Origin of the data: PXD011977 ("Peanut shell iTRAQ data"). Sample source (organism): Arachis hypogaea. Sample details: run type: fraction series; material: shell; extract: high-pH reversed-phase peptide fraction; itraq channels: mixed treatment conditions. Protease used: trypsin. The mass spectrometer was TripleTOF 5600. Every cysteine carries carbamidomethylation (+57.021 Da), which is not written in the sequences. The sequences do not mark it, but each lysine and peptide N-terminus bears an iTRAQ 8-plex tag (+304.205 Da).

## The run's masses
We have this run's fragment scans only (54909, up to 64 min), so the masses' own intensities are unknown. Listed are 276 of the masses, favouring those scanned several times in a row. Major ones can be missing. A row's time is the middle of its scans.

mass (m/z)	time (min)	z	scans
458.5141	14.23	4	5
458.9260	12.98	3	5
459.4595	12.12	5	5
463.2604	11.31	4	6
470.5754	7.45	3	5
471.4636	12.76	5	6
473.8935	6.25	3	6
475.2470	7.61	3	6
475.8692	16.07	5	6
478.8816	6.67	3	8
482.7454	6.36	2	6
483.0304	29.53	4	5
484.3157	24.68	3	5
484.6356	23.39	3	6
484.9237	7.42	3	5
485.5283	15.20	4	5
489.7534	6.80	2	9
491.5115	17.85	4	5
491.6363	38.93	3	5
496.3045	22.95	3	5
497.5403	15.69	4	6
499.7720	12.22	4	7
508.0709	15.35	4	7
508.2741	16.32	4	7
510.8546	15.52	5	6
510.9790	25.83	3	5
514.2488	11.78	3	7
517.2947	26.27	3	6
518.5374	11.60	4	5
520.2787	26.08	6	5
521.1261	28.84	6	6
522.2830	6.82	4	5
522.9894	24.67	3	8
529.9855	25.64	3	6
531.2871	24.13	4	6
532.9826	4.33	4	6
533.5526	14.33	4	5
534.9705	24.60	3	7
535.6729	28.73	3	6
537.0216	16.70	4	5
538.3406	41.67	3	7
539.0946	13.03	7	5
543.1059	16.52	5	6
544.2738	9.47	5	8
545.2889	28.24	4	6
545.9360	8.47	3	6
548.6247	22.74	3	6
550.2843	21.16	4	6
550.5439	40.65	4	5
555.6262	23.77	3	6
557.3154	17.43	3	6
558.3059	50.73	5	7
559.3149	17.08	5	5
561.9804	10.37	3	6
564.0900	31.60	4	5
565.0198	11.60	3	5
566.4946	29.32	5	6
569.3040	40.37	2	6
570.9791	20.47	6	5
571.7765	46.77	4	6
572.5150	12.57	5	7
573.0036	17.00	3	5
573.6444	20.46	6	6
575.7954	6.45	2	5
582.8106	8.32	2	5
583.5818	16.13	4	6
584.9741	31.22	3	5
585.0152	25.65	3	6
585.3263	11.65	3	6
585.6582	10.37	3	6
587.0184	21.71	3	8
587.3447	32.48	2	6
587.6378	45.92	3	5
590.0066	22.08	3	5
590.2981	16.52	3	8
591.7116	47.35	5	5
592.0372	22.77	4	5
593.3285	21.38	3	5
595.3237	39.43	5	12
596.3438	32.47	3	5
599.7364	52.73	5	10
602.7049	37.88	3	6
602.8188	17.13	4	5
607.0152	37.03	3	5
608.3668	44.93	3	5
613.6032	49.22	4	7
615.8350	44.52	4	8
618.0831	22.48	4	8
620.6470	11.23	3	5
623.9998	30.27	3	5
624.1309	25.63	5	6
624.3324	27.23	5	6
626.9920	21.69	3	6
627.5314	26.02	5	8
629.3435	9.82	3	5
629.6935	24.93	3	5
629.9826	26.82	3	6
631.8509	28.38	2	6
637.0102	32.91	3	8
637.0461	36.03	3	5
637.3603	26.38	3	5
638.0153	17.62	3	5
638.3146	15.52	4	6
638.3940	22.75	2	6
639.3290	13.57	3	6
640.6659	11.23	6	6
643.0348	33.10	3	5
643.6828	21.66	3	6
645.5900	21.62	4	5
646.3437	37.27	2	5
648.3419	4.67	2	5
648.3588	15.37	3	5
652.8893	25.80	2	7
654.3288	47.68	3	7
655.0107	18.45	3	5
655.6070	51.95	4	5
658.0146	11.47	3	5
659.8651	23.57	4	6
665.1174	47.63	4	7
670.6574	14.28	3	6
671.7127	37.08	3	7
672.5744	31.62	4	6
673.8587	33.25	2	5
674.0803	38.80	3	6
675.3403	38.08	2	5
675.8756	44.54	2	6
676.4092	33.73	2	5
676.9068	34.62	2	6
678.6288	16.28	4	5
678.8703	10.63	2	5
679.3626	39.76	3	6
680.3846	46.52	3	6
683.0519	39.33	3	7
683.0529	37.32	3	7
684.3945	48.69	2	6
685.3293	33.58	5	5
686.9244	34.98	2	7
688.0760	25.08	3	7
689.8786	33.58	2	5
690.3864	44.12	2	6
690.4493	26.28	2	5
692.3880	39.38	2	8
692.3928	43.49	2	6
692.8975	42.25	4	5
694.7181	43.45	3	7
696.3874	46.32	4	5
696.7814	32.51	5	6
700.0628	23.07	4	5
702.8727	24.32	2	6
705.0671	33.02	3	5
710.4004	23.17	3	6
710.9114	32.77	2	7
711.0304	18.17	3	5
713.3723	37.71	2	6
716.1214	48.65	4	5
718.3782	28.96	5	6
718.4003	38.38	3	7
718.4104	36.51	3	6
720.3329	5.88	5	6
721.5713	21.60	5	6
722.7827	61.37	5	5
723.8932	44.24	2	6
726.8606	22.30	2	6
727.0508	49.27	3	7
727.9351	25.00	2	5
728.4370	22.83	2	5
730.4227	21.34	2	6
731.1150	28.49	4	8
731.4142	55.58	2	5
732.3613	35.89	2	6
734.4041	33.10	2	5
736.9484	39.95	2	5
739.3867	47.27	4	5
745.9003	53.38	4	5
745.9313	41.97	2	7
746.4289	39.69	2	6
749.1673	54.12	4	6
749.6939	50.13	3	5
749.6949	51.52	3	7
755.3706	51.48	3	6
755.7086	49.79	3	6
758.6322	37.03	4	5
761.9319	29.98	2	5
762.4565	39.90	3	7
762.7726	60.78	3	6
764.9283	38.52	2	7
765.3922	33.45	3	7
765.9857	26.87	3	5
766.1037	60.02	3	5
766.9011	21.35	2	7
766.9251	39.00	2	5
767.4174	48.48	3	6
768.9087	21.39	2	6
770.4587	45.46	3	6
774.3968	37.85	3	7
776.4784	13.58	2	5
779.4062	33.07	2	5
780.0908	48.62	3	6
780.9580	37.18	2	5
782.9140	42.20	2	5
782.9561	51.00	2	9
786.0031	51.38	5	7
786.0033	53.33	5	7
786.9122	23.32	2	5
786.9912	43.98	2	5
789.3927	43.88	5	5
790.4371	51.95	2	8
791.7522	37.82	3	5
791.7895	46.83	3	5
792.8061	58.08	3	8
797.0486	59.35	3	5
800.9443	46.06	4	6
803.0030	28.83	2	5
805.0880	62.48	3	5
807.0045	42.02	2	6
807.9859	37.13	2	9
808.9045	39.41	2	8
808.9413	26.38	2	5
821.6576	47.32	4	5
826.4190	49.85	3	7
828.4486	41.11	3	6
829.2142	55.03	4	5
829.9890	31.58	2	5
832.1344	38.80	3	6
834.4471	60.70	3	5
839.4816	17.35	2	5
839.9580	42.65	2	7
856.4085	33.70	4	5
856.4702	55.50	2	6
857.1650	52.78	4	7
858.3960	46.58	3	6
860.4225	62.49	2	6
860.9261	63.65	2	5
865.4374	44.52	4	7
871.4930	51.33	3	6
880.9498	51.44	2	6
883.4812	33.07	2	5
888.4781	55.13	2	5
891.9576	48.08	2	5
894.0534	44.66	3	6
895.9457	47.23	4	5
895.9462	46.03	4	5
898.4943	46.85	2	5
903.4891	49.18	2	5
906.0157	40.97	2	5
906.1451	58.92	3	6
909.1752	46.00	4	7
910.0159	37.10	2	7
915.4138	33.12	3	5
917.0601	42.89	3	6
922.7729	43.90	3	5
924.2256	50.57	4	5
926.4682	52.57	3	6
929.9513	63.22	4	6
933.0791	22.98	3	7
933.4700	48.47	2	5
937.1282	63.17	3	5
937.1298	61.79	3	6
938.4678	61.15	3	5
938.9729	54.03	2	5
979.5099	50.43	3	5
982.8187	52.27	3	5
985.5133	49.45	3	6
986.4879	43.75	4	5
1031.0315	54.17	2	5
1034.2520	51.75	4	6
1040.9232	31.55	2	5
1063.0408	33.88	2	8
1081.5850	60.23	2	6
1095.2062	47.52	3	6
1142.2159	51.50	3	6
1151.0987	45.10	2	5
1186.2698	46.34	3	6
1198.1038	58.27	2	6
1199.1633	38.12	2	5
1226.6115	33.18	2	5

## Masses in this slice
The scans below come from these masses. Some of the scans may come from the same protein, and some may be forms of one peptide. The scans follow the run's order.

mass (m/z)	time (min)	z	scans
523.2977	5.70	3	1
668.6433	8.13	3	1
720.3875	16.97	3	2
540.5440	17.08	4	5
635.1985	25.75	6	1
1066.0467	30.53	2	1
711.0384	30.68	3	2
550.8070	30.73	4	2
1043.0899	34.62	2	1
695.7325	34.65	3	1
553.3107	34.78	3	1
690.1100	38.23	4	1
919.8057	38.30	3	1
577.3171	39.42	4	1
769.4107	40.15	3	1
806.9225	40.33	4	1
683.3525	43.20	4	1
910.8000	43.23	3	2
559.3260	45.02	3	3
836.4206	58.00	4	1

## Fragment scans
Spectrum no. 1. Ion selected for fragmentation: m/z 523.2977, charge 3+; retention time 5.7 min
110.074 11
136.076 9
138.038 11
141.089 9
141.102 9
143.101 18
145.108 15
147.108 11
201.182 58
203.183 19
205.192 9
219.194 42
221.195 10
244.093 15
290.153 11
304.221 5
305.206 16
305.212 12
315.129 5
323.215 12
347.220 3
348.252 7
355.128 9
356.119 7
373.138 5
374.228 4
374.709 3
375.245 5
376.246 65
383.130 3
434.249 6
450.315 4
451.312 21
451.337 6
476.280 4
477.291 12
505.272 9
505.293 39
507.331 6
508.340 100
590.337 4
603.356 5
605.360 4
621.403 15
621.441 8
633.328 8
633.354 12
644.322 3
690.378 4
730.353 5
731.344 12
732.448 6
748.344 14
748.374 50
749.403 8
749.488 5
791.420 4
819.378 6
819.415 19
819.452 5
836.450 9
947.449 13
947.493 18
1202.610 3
Proposed peptide: AEQDAQIGK
How sure: near certain
Competing matches: none found
Source protein: EGF-like calcium-binding domain-containing protein (Ahy_B04g071505, A0A444ZKV4)
Identified fragments:
int(QD)	244.093
cleaved tag	305.212
int(QDA)	315.129
a1+	348.252
int(EQD-H2O)	355.128
int(EQD)	373.138
y4++	375.245
b1+	376.246
y1+	451.312
a2+	477.291
b2+	505.293
y2+	508.340
a3+	605.360
b3+	633.354
b4-H2O+	730.353
b4-NH3+	731.344
y4-NH3+	732.448
b4+	748.374
y4+	749.488
a5+	791.420
b5+	819.415

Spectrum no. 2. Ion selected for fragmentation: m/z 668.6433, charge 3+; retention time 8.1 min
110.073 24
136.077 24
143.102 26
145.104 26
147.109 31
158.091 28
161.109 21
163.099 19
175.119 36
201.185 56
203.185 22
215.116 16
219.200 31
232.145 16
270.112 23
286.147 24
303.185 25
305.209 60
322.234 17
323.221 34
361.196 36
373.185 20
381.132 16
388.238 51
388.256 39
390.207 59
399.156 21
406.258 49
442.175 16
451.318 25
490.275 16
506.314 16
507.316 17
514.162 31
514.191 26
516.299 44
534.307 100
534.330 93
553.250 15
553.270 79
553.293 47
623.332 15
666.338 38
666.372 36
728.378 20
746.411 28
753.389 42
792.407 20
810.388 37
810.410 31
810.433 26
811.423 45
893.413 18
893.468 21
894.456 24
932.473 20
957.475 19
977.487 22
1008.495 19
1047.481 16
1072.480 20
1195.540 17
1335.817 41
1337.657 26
Proposed peptide: TQPN(+0.98)GEDM(+15.99)GSLYSAGR
How sure: near certain
Competing matches: none found
Source protein: Tyrosinase copper-binding domain-containing protein (Ahy_B03g063269, A0A444ZWU6)
Identified fragments:
Imm-Y	136.077
y1-NH3+	158.091
y1+	175.119
y2-NH3+	215.116
y2+	232.145
y3-NH3+	286.147
y4-NH3+	373.185
y4+	390.207
b1+	406.258
a2+	506.314
b2-H2O+	516.299
y5+	553.270
b4-H2O+	728.378
b4+	746.411
y7+	753.389
y8-H2O+	792.407
y8+	810.410
b6+	932.473
b7+	1047.481
y10+	1072.480

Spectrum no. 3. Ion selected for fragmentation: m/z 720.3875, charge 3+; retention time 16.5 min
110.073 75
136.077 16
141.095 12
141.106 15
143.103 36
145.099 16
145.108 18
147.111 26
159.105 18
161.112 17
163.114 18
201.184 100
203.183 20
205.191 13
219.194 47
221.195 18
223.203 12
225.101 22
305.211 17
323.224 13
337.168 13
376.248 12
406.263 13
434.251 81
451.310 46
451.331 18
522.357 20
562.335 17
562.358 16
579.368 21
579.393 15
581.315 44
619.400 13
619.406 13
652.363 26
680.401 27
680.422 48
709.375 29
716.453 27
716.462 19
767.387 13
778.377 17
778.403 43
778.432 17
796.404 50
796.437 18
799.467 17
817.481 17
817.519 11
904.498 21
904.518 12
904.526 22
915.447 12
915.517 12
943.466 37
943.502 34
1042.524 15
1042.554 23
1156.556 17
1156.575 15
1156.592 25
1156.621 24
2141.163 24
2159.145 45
Proposed peptide: EFAGSFVNVSHTQK
How sure: near certain
Competing matches: none found
Source protein: Tyrosinase copper-binding domain-containing protein (Ahy_B03g063269, A0A444ZWU6)
Identified fragments:
Imm-H	110.073
cleaved tag	305.211
a1+	406.263
b1+	434.251
y1+	451.310
y2-NH3+	562.358
y2+	579.368
b2+	581.315
b3+	652.363
y3+	680.422
b4+	709.375
b5-H2O+	778.403
b5+	796.404
y4-H2O+	799.467
y4+	817.481
y5+	904.518
b6+	943.466
b7+	1042.554
b8+	1156.592
prec+	2159.145

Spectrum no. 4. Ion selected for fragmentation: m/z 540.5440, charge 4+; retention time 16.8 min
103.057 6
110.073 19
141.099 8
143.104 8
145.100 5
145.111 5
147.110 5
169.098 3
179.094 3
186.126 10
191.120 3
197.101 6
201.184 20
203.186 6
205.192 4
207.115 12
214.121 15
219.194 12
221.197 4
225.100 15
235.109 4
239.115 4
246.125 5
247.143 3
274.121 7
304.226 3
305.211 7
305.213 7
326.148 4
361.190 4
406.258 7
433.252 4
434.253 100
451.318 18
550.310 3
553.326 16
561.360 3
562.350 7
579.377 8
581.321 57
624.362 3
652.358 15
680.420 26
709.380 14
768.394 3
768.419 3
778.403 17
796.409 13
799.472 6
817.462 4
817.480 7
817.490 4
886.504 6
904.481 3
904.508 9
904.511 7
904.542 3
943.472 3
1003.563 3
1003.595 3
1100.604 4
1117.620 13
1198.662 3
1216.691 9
The same neutral mass as scan 3, at another charge and at about the same time. Recurring here: that scan's b4+, b5+, b6+, y1+, y2+, y3+, y4+ and y5+.
Proposed peptide: EFAGSFVNVSHTQK
How sure: near certain
Competing matches: none found
Source protein: Tyrosinase copper-binding domain-containing protein (Ahy_B03g063269, A0A444ZWU6)
Identified fragments:
Imm-H	110.073
int(HT)	239.115
int(FV)	247.143
cleaved tag	305.211
a1+	406.258
b1+	434.253
y1+	451.318
y7-H2O++	550.310
a2+	553.326
y2-H2O+	561.360
y2-NH3+	562.350
y2+	579.377
b2+	581.321
a3+	624.362
b3+	652.358
y3+	680.420
b4+	709.380
a5+	768.419
b5-H2O+	778.403
b5+	796.409
y4-H2O+	799.472
y4+	817.480
y5-H2O+	886.504
y5+	904.511
b6+	943.472
y7-NH3+	1100.604
y7+	1117.620
y8+	1216.691

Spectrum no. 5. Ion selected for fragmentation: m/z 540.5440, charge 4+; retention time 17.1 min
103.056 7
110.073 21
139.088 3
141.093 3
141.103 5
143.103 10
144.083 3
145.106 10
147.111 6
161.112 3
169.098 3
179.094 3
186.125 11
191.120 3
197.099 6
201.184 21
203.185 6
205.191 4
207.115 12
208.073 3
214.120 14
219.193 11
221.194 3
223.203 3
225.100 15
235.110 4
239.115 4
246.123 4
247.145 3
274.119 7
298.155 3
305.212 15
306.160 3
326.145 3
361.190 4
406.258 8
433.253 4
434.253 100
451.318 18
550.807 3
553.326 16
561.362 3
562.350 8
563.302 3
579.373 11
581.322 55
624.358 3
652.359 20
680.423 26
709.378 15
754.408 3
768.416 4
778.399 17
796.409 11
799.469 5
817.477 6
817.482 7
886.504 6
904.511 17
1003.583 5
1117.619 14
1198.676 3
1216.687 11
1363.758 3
Same precursor as scan 4 and at about the same time. Shared peaks include scan 4's b5+, y1+, y2+, y3+, y4+, y5+, y7+ and y8+.
Proposed peptide: EFAGSFVNVSHTQK
How sure: near certain
Competing matches: none found
Source protein: Tyrosinase copper-binding domain-containing protein (Ahy_B03g063269, A0A444ZWU6)
Identified fragments:
Imm-H	110.073
int(HT)	239.115
int(FV)	247.145
cleaved tag	305.212
int(SHT)	326.145
a1+	406.258
b1+	434.253
y1+	451.318
y7-NH3++	550.807
a2+	553.326
y2-H2O+	561.362
y2-NH3+	562.350
y2+	579.373
b2+	581.322
a3+	624.358
b3+	652.359
y3+	680.423
b4+	709.378
y11++	754.408
a5+	768.416
b5-H2O+	778.399
b5+	796.409
y4-H2O+	799.469
y4+	817.482
y5-H2O+	886.504
y5+	904.511
y6+	1003.583
y7+	1117.619
y8-H2O+	1198.676
y8+	1216.687
y9+	1363.758

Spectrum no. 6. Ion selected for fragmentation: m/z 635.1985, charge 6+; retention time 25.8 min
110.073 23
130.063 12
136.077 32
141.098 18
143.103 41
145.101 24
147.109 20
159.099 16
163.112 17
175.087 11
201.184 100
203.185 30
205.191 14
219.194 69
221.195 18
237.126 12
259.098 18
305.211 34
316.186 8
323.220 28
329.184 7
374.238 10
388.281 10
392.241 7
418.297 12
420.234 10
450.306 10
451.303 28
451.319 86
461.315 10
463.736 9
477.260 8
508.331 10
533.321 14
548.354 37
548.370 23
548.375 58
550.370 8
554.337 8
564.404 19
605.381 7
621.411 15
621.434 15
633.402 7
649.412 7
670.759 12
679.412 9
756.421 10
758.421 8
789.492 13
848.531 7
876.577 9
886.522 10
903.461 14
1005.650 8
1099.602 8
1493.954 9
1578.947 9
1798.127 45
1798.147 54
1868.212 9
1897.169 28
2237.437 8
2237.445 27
Proposed peptide: RKPIKFDVLLNEEEDAQFATPK as its M+1 isotope
How sure: likely
Competing matches: RKPIKFDVLLN(+0.98)EEEDAQFATPK, long shot
Deamidation and a 13C precursor both add about 1 Da.
Source protein: Tyrosinase copper-binding domain-containing protein (Ahy_B03g063269, A0A444ZWU6)
Identified fragments, assuming the first:
cleaved tag	305.211
y1+	451.319
b1+	461.315
y2+	548.370
y3+	649.412
b9+++	670.759
b12+++	789.492
b2-NH3+	876.577
b9++	1005.650
b7+	1798.147
b11+	2237.437

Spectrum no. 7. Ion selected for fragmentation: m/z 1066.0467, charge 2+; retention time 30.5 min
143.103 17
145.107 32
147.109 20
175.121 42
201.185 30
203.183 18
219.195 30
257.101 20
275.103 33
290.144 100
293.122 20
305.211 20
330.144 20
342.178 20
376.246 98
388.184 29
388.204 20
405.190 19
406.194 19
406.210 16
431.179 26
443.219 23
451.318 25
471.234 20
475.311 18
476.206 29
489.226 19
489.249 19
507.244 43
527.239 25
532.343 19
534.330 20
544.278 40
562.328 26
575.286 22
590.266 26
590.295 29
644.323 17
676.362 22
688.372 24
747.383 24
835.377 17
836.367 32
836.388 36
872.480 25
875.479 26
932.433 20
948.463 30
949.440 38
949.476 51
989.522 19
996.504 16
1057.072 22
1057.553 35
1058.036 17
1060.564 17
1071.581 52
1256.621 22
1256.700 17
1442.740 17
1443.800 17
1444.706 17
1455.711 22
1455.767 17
Proposed peptide: AWNAQNAGAAAILVADDR
How sure: near certain
Competing matches: none found
Source protein: EGF-like calcium-binding domain-containing protein (Ahy_B04g071505, A0A444ZKV4)
Identified fragments:
y1+	175.121
y2+	290.144
b1+	376.246
y4+	476.206
a2+	534.330
b2+	562.328
y5+	575.286
b3+	676.362
y6+	688.372
y8+	872.480
b5+	875.479
b6+	989.522
prec-H2O++	1057.072
prec-NH3++	1057.553
b7+	1060.564
y11+	1071.581
b12+	1443.800
y15+	1455.767

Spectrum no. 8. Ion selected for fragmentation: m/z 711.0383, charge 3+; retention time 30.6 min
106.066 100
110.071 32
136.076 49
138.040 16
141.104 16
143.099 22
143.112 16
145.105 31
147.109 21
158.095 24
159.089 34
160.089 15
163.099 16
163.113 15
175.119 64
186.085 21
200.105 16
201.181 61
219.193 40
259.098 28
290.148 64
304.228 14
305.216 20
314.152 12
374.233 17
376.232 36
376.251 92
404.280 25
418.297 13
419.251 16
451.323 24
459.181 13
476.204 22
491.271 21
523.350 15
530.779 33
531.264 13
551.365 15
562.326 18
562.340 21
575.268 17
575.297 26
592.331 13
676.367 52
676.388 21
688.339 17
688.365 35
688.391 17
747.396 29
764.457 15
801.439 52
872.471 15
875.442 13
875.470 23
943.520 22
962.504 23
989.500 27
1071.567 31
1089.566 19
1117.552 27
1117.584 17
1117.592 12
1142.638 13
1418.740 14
Same neutral mass as scan 7, at another charge and at about the same time. The peaks in common include that scan's b5+, b6+, y1+, y2+, y4+, y6+, y8+ and y11+.
Proposed peptide: AWNAQNAGAAAILVADDR
How sure: near certain
Competing matches: none found
Source protein: EGF-like calcium-binding domain-containing protein (Ahy_B04g071505, A0A444ZKV4)
Identified fragments:
y1-NH3+	158.095
Imm-W	159.089
y1+	175.119
y2+	290.148
b1+	376.251
y4-NH3+	459.181
y4+	476.204
b2+	562.326
y5+	575.268
b3+	676.367
y6+	688.365
b4+	747.396
y7+	801.439
y8+	872.471
b5+	875.470
y9+	943.520
b6+	989.500
y11+	1071.567
a8+	1089.566
b8+	1117.584
y12+	1142.638

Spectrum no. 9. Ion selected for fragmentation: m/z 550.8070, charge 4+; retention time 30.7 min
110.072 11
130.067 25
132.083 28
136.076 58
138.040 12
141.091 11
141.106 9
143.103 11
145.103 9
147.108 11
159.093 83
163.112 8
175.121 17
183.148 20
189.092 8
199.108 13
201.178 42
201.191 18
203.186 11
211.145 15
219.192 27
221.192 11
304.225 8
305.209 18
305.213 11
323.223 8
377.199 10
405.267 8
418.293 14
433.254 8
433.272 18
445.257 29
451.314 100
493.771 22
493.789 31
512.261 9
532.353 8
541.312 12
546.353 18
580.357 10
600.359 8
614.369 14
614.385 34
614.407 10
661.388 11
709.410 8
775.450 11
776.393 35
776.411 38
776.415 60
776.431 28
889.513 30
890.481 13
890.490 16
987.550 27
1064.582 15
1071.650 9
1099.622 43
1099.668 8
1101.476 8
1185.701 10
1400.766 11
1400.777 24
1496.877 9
Proposed peptide: RAEDIPLVSDWYK
How sure: near certain
Competing matches: none found
Source protein: MPN domain-containing protein (Ahy_A07g037399, A0A445CIN5)
Identified fragments:
Imm-Y	136.076
Imm-W	159.093
cleaved tag	305.213
b5++	445.257
y1+	451.314
b6++	493.789
b2+	532.353
b7-H2O++	541.312
y2+	614.385
b3+	661.388
b4+	776.415
b5+	889.513
a7+	1071.650
b7+	1099.622
b10+	1400.766

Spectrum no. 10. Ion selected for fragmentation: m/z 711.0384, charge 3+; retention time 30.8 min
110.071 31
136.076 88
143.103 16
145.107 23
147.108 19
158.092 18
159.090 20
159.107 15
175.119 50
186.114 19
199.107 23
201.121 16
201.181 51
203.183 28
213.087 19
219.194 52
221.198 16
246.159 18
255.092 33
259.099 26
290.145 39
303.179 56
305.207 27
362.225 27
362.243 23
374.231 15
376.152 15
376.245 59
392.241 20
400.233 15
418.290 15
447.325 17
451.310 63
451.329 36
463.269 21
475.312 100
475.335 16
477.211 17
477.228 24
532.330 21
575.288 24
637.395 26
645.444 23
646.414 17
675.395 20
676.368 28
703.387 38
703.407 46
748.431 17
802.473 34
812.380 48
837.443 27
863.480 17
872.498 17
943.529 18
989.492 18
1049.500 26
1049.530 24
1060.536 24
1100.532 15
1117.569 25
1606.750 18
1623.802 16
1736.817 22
The same precursor as scan 8 and at about the same time. The peaks in common include that scan's b1+, b3+, b6+, b8+, y1+, y2+ and y9+.
Proposed peptide: AWNAQNAGAAAILVADDR
How sure: near certain
Competing matches: none found
Source protein: EGF-like calcium-binding domain-containing protein (Ahy_B04g071505, A0A444ZKV4)
Identified fragments:
y1-NH3+	158.092
Imm-W	159.090
y1+	175.119
y2+	290.145
b1+	376.245
y5+	575.288
b3+	676.368
y8+	872.498
y9+	943.529
b6+	989.492
b7+	1060.536
b8-NH3+	1100.532
b8+	1117.569

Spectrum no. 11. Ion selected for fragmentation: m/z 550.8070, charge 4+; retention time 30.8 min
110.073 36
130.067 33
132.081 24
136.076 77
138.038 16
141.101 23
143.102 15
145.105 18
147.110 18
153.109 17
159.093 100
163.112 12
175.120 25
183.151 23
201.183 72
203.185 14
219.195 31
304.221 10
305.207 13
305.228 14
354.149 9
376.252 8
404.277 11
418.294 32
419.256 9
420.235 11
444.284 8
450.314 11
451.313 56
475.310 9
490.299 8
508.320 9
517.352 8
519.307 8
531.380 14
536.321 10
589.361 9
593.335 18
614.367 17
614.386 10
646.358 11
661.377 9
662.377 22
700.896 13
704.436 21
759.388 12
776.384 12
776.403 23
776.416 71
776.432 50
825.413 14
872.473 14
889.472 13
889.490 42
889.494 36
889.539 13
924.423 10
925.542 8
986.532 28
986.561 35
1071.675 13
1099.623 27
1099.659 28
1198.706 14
Same precursor as scan 9 and at about the same time. Shared peaks include that scan's b4+, b5+, y1+ and y2+.
Proposed peptide: RAEDIPLVSDWYK
How sure: near certain
Competing matches: none found
Source protein: MPN domain-containing protein (Ahy_A07g037399, A0A445CIN5)
Identified fragments:
Imm-Y	136.076
Imm-W	159.093
y1+	451.313
y2+	614.386
b10++	700.896
b4-NH3+	759.388
b4+	776.416
b5-NH3+	872.473
b5+	889.494
b6+	986.561
b7+	1099.659
b8+	1198.706

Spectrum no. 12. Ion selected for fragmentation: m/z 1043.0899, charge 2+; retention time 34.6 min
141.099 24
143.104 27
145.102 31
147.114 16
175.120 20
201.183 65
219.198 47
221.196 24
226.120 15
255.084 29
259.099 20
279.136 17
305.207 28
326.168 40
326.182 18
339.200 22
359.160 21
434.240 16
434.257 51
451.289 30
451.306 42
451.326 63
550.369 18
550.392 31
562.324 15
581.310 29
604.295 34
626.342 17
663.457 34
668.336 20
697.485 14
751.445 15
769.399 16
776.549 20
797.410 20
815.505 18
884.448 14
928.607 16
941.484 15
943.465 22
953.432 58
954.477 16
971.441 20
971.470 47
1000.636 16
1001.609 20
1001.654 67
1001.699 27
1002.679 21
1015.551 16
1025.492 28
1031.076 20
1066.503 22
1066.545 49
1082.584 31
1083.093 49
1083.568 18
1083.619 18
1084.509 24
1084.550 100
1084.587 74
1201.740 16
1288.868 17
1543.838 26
Proposed peptide: EFSESSIPQLLVK
How sure: near certain
Competing matches: none found
Source protein: AT3G52170-like helix-turn-helix domain-containing protein (Ahy_A09g042686, A0A445BGI3)
Identified fragments:
b1+	434.257
y1+	451.326
y2+	550.392
y4+	776.549
b4+	797.410
b5+	884.448
b6+	971.470
y6+	1001.654
b7-H2O+	1066.545
b7+	1084.550

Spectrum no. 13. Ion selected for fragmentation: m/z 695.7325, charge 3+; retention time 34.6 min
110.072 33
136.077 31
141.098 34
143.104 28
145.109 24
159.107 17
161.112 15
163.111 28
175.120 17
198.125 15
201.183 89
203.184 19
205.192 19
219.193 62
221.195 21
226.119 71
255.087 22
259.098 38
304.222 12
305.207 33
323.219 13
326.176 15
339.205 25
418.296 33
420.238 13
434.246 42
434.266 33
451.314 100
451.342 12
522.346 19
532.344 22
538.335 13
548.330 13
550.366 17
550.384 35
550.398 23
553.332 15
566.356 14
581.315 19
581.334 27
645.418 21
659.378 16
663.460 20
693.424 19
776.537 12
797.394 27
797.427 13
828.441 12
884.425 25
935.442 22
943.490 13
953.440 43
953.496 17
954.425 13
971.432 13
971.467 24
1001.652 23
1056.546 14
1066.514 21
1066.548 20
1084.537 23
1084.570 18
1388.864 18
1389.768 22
The same neutral mass as scan 12, at another charge and at about the same time. Shared peaks include scan 12's b1+, b4+, b6+, b7+, y2+, y4+ and y6+.
Proposed peptide: EFSESSIPQLLVK
How sure: near certain
Competing matches: none found
Source protein: AT3G52170-like helix-turn-helix domain-containing protein (Ahy_A09g042686, A0A445BGI3)
Identified fragments:
b1+	434.246
y1+	451.314
y2+	550.384
a2+	553.332
b2+	581.315
y3+	663.460
y4+	776.537
b4+	797.394
b5+	884.425
b6-H2O+	953.440
b6+	971.467
y6+	1001.652
a7+	1056.546
b7-H2O+	1066.548
b7+	1084.537

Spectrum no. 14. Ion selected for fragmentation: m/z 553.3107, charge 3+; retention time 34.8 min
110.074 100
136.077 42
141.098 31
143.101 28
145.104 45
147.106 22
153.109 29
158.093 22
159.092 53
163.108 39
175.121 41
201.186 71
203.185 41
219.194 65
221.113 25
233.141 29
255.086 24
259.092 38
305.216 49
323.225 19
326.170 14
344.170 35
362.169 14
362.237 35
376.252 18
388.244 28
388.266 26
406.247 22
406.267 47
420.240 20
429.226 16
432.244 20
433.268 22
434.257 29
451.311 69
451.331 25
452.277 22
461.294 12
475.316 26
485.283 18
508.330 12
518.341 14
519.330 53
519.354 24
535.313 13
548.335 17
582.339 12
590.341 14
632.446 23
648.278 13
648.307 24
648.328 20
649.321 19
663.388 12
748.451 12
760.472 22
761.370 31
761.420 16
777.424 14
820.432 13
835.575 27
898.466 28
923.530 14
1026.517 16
Proposed peptide: TILQHLSEAWR
How sure: near certain
Competing matches: none found
Source protein: MPN domain-containing protein (Ahy_A07g037399, A0A445CIN5)
Identified fragments:
Imm-H	110.074
y1-NH3+	158.093
Imm-W	159.092
y1+	175.121
cleaved tag	305.216
y2-NH3+	344.170
b1+	406.267
y3+	432.244
b2+	519.354
b3+	632.446
y5+	648.307
b4+	760.472
y7+	898.466
y8+	1026.517

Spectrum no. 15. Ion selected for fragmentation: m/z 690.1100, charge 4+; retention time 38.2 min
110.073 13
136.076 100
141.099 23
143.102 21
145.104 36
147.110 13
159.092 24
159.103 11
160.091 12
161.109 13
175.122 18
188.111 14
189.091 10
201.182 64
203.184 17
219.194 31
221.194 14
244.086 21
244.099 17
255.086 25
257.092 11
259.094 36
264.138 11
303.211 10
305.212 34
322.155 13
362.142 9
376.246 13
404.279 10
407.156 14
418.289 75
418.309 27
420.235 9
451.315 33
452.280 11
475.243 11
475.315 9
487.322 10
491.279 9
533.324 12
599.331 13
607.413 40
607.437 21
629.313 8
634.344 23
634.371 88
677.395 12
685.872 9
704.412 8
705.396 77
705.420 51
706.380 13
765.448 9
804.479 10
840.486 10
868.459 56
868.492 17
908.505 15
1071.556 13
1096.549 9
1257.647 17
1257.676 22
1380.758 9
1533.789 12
Proposed peptide: ITDAYLDQYLWYEGDKR
How sure: near certain
Competing matches: none found
Source protein: MPN domain-containing protein (Ahy_A07g037399, A0A445CIN5)
Identified fragments:
Imm-Y	136.076
Imm-W	159.092
y1+	175.122
cleaved tag	305.212
int(DQY)	407.156
b1+	418.289
y2+	607.413
b3+	634.371
y8++	685.872
b4+	705.420
b5+	868.459
y5+	908.505
y6+	1071.556
y7+	1257.647
y9+	1533.789

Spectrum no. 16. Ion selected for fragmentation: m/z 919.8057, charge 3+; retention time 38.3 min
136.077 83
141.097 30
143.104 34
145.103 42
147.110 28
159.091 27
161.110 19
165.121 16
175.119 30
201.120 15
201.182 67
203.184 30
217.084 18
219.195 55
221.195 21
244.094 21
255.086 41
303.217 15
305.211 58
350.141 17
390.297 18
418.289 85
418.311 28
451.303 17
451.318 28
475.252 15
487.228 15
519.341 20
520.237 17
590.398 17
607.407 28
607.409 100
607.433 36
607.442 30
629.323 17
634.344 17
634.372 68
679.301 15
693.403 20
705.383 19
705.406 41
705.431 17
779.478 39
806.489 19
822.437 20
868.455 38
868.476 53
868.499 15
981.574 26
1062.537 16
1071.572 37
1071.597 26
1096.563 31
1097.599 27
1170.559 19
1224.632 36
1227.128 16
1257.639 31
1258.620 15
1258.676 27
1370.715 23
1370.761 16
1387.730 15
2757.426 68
The same neutral mass as scan 15, in a different charge state and at about the same time. The peaks in common include that scan's b1+, b3+, b4+, b5+, y1+, y2+, y6+ and y7+.
Proposed peptide: ITDAYLDQYLWYEGDKR
How sure: near certain
Competing matches: none found
Source protein: MPN domain-containing protein (Ahy_A07g037399, A0A445CIN5)
Identified fragments:
Imm-Y	136.077
Imm-W	159.091
y1+	175.119
int(DQ)	244.094
cleaved tag	305.211
a1+	390.297
b1+	418.289
b2+	519.341
int(YLDQ)	520.237
y2-NH3+	590.398
y2+	607.409
y7++	629.323
b3+	634.372
b4+	705.406
y3-NH3+	705.431
y4+	779.478
y10-H2O++	822.437
b5+	868.476
b6+	981.574
y14++	1062.537
y6+	1071.572
b7+	1096.563
y16++	1170.559
b8+	1224.632
y7+	1257.639
y8+	1370.715
b9+	1387.730
prec+	2757.426

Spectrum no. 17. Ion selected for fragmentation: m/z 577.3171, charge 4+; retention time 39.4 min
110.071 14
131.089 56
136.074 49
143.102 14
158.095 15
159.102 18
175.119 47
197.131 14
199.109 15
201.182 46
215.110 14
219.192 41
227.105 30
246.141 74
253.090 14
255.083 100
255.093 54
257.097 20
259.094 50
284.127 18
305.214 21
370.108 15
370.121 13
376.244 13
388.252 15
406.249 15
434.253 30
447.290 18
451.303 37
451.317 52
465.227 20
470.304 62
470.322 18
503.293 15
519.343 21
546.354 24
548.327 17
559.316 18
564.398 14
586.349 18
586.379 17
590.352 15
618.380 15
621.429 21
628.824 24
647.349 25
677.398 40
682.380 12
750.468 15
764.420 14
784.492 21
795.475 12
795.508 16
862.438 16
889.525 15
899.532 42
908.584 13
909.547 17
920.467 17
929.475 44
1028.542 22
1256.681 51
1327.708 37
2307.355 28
Proposed peptide: AAVMHDVLDAMPEGIK as its M+1 isotope
How sure: near certain
Competing matches: none found
Source protein: MPN domain-containing protein (Ahy_A07g037399, A0A445CIN5)
Identified fragments:
Imm-H	110.071
cleaved tag	305.214
b1+	376.244
b2+	447.290
y1+	451.317
b3+	546.354
y2+	564.398
y3+	621.429
b9++	628.824
b4+	677.398
y4+	750.468
b14-H2O++	862.438
b6+	929.475
b7+	1028.542
b9+	1256.681
b10+	1327.708

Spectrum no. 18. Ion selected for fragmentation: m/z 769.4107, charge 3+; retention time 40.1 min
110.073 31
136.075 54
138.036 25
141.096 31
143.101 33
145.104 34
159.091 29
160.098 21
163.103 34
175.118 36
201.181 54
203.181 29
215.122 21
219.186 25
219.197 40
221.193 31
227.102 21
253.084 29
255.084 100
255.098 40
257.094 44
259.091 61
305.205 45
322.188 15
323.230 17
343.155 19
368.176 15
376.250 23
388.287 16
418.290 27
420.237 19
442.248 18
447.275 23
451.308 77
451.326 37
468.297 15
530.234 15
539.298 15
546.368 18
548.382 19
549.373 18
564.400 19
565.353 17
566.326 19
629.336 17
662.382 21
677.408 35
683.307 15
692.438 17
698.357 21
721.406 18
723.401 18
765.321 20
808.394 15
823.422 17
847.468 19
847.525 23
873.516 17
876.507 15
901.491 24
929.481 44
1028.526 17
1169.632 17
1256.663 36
Proposed peptide: AAVMHDVLDAMPEGIK as its M+1 isotope
How sure: toss-up
Competing matches: none found
Source protein: MPN domain-containing protein (Ahy_A07g037399, A0A445CIN5), if the peptide is right
Identified fragments:
Imm-H	110.073
b1+	376.250
y1+	451.326
y2+	564.400
b4+	677.408
y5+	847.525
a6+	901.491
b6+	929.481
b9+	1256.663

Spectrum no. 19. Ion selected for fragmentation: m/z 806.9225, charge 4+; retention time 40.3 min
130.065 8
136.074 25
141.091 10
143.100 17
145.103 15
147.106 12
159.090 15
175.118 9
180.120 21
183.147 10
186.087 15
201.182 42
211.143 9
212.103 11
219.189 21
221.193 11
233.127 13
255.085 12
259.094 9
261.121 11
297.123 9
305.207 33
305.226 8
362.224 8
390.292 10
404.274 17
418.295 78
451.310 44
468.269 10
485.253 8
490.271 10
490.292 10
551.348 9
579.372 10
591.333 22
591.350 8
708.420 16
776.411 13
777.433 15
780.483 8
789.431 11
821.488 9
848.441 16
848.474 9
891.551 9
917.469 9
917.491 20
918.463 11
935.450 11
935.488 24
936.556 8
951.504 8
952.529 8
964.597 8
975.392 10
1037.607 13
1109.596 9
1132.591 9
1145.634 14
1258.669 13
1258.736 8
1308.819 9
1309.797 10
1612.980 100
Proposed peptide: GQTWASPILGQGQLDPYATDLEQK
How sure: very likely
Competing matches: none found
Source protein: CS domain-containing protein (Ahy_B01g051824, A0A445AMU9)
Identified fragments:
Imm-Y	136.074
Imm-W	159.090
y1+	451.310
b2+	490.292
y2+	579.372
b3+	591.333
y3+	708.420
b4+	777.433
y4+	821.488
b5+	848.441
b6-H2O+	917.469
b6-NH3+	918.463
b6+	935.488
b8+	1145.634

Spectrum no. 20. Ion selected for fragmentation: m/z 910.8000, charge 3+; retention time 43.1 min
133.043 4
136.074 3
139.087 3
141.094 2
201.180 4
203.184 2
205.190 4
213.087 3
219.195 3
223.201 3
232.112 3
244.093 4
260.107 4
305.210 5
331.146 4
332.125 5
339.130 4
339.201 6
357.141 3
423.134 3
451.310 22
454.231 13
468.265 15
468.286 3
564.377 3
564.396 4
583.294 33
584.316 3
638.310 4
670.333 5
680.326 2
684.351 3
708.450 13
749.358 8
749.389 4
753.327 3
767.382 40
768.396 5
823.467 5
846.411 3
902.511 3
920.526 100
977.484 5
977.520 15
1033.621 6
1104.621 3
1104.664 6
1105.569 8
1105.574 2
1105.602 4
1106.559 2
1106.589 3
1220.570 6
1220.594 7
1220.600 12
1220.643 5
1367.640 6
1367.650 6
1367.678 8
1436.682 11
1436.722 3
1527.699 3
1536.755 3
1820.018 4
Proposed peptide: YDPSPLQDFCVALPDGSIK
How sure: near certain
Competing matches: none found
Source protein: Germin-like protein (Ahy_A06g027602, A0A445CP63)
Identified fragments:
Imm-C(cam)	133.043
Imm-Y	136.074
int(DP)	213.087
int(QD)	244.093
cleaved tag	305.210
int(PLQ)	339.201
int(PDGS)	357.141
y1+	451.310
b1+	468.265
y2+	564.396
b2+	583.294
int(PSPLQD)	638.310
y4+	708.450
b4-H2O+	749.358
b4+	767.382
y5+	823.467
b5-H2O+	846.411
y6-H2O+	902.511
y6+	920.526
b6+	977.520
y7+	1033.621
y8+	1104.664
b7+	1105.574
b8+	1220.600
b9+	1367.678
b10+	1527.699

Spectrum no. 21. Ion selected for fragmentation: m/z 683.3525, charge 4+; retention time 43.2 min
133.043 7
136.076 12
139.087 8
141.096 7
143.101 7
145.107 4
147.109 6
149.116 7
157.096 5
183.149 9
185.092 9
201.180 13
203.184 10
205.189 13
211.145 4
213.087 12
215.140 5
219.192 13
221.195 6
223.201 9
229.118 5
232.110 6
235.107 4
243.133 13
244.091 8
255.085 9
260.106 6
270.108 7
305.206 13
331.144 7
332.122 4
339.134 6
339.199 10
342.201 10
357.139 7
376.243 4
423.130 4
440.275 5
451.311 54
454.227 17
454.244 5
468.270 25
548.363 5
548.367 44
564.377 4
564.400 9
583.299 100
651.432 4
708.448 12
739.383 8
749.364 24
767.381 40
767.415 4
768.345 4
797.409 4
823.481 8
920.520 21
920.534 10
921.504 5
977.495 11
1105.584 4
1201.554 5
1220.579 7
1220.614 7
The same neutral mass as scan 20, at another charge and at about the same time. The peaks in common include that scan's b4+, b7+, b8+, y1+, y2+, y4+, y5+ and y6+.
Proposed peptide: YDPSPLQDFCVALPDGSIK
How sure: near certain
Competing matches: none found
Source protein: Germin-like protein (Ahy_A06g027602, A0A445CP63)
Identified fragments:
Imm-C(cam)	133.043
Imm-Y	136.076
int(PS-CO)	157.096
int(PL-CO)	183.149
int(PS)	185.092
int(PL)	211.145
int(DP)	213.087
int(CV-CO)	232.110
int(QD)	244.091
int(CV)	260.106
int(PDG)	270.108
int(CVA)	331.144
int(PLQ)	339.199
int(PDGS)	357.139
int(DFC)	423.130
a1+	440.275
y1+	451.311
int(PLQD)	454.227
b1+	468.270
y2+	564.400
b2+	583.299
y3+	651.432
y4+	708.448
b4-H2O+	749.364
b4+	767.381
y5+	823.481
y6+	920.534
b7+	1105.584
b8+	1220.614

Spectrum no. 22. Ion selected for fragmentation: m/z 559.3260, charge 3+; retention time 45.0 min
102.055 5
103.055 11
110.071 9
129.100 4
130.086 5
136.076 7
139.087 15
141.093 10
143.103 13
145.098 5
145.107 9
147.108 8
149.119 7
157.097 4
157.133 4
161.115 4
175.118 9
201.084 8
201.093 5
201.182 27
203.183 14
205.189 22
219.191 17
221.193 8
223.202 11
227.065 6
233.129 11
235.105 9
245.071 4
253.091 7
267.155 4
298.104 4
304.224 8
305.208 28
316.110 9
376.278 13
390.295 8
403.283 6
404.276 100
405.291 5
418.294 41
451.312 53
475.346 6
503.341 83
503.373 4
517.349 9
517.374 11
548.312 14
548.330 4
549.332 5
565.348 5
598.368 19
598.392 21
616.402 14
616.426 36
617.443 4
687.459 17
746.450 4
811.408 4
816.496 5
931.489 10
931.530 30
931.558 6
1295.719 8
Proposed peptide: IVVAEDFFK
How sure: very likely
Competing matches: none found
Source protein: Germin-like protein (Ahy_A06g027602, A0A445CP63)
Identified fragments:
Imm-E	102.055
cleaved tag	305.208
int(AED)	316.110
a1+	390.295
b1+	418.294
y1+	451.312
b2+	517.374
y2+	598.392
b3+	616.426
b4+	687.459
b5+	816.496
b6+	931.530

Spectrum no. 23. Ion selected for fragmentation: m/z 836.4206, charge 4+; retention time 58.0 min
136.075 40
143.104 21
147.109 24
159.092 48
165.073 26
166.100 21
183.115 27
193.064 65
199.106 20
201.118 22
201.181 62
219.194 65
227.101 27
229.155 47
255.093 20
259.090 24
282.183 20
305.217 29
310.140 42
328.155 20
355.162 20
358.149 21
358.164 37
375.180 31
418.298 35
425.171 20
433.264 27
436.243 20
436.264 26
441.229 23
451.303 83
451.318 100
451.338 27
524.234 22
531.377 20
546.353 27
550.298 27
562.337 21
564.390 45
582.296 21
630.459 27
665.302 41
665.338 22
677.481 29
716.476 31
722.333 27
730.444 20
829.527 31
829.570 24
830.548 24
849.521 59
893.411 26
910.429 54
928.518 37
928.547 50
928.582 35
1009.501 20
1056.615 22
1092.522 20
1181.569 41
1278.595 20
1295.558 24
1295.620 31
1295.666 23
Proposed peptide: MNN(+0.98)GSTVTANPETVDGMLENLGDLLK
How sure: very likely
Competing matches: none found
Source protein: Serine/threonine-protein phosphatase 6 regulatory subunit (Ahy_A04g020859, A0A445DIS0)
Identified fragments:
y1+	451.318
b2+	550.298
y3+	677.481
b4+	722.333
y5+	849.521
b6-NH3+	893.411
b6+	910.429
b7+	1009.501
b8-H2O+	1092.522
b9+	1181.569
b10-NH3+	1278.595
b10+	1295.620

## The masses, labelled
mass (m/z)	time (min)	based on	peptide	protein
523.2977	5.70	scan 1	AEQDAQIGK	EGF-like calcium-binding domain-containing protein (A0A444ZKV4)
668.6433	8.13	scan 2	TQPN(+0.98)GEDM(+15.99)GSLYSAGR	Tyrosinase copper-binding domain-containing protein (A0A444ZWU6)
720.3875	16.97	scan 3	EFAGSFVNVSHTQK	Tyrosinase copper-binding domain-containing protein (A0A444ZWU6)
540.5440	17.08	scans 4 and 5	EFAGSFVNVSHTQK	Tyrosinase copper-binding domain-containing protein (A0A444ZWU6)
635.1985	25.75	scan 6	RKPIKFDVLLNEEEDAQFATPK as its M+1 isotope (uncertain)	Tyrosinase copper-binding domain-containing protein (A0A444ZWU6)
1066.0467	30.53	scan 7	AWNAQNAGAAAILVADDR	EGF-like calcium-binding domain-containing protein (A0A444ZKV4)
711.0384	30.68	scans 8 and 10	AWNAQNAGAAAILVADDR	EGF-like calcium-binding domain-containing protein (A0A444ZKV4)
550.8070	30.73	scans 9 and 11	RAEDIPLVSDWYK	MPN domain-containing protein (A0A445CIN5)
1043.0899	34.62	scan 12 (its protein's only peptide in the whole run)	EFSESSIPQLLVK	AT3G52170-like helix-turn-helix domain-containing protein (A0A445BGI3) (rests on one peptide)
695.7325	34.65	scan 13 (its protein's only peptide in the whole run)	EFSESSIPQLLVK	AT3G52170-like helix-turn-helix domain-containing protein (A0A445BGI3) (rests on one peptide)
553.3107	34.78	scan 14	TILQHLSEAWR	MPN domain-containing protein (A0A445CIN5)
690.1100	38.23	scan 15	ITDAYLDQYLWYEGDKR	MPN domain-containing protein (A0A445CIN5)
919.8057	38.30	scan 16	ITDAYLDQYLWYEGDKR	MPN domain-containing protein (A0A445CIN5)
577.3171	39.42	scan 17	AAVMHDVLDAMPEGIK as its M+1 isotope	MPN domain-containing protein (A0A445CIN5)
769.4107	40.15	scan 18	AAVMHDVLDAMPEGIK as its M+1 isotope (uncertain)	MPN domain-containing protein (A0A445CIN5), if the peptide is right
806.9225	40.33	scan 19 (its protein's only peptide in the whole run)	GQTWASPILGQGQLDPYATDLEQK	CS domain-containing protein (A0A445AMU9) (rests on one peptide)
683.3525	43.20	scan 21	YDPSPLQDFCVALPDGSIK	Germin-like protein (A0A445CP63)
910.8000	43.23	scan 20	YDPSPLQDFCVALPDGSIK	Germin-like protein (A0A445CP63)
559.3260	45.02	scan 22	IVVAEDFFK	Germin-like protein (A0A445CP63)
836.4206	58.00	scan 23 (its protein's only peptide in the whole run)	MNN(+0.98)GSTVTANPETVDGMLENLGDLLK	Serine/threonine-protein phosphatase 6 regulatory subunit (A0A445DIS0) (rests on one peptide)

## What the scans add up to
- Scans 1, 7, 8 and 10: 2 peptides of EGF-like calcium-binding domain-containing protein (Ahy_B04g071505, A0A444ZKV4). These scans cover residues 110-127 and 359-367 of its 628 residues.
- Scans 2, 3, 4, 5 and 6: 3 peptides of Tyrosinase copper-binding domain-containing protein (Ahy_B03g063269, A0A444ZWU6). These scans cover residues 328-343, 481-502 and 505-518 of its 571 residues.
- Scans 9, 11, 14, 15, 16 and 17: 4 peptides of MPN domain-containing protein (Ahy_A07g037399, A0A445CIN5). These scans cover residues 441-453, 704-719, 725-735 and 934-950 of its 2346 residues. Scan 18 may belong here too.
- Scans 20, 21 and 22: 2 peptides of Germin-like protein (Ahy_A06g027602, A0A445CP63). These scans cover residues 43-61 and 76-84 of its 246 residues.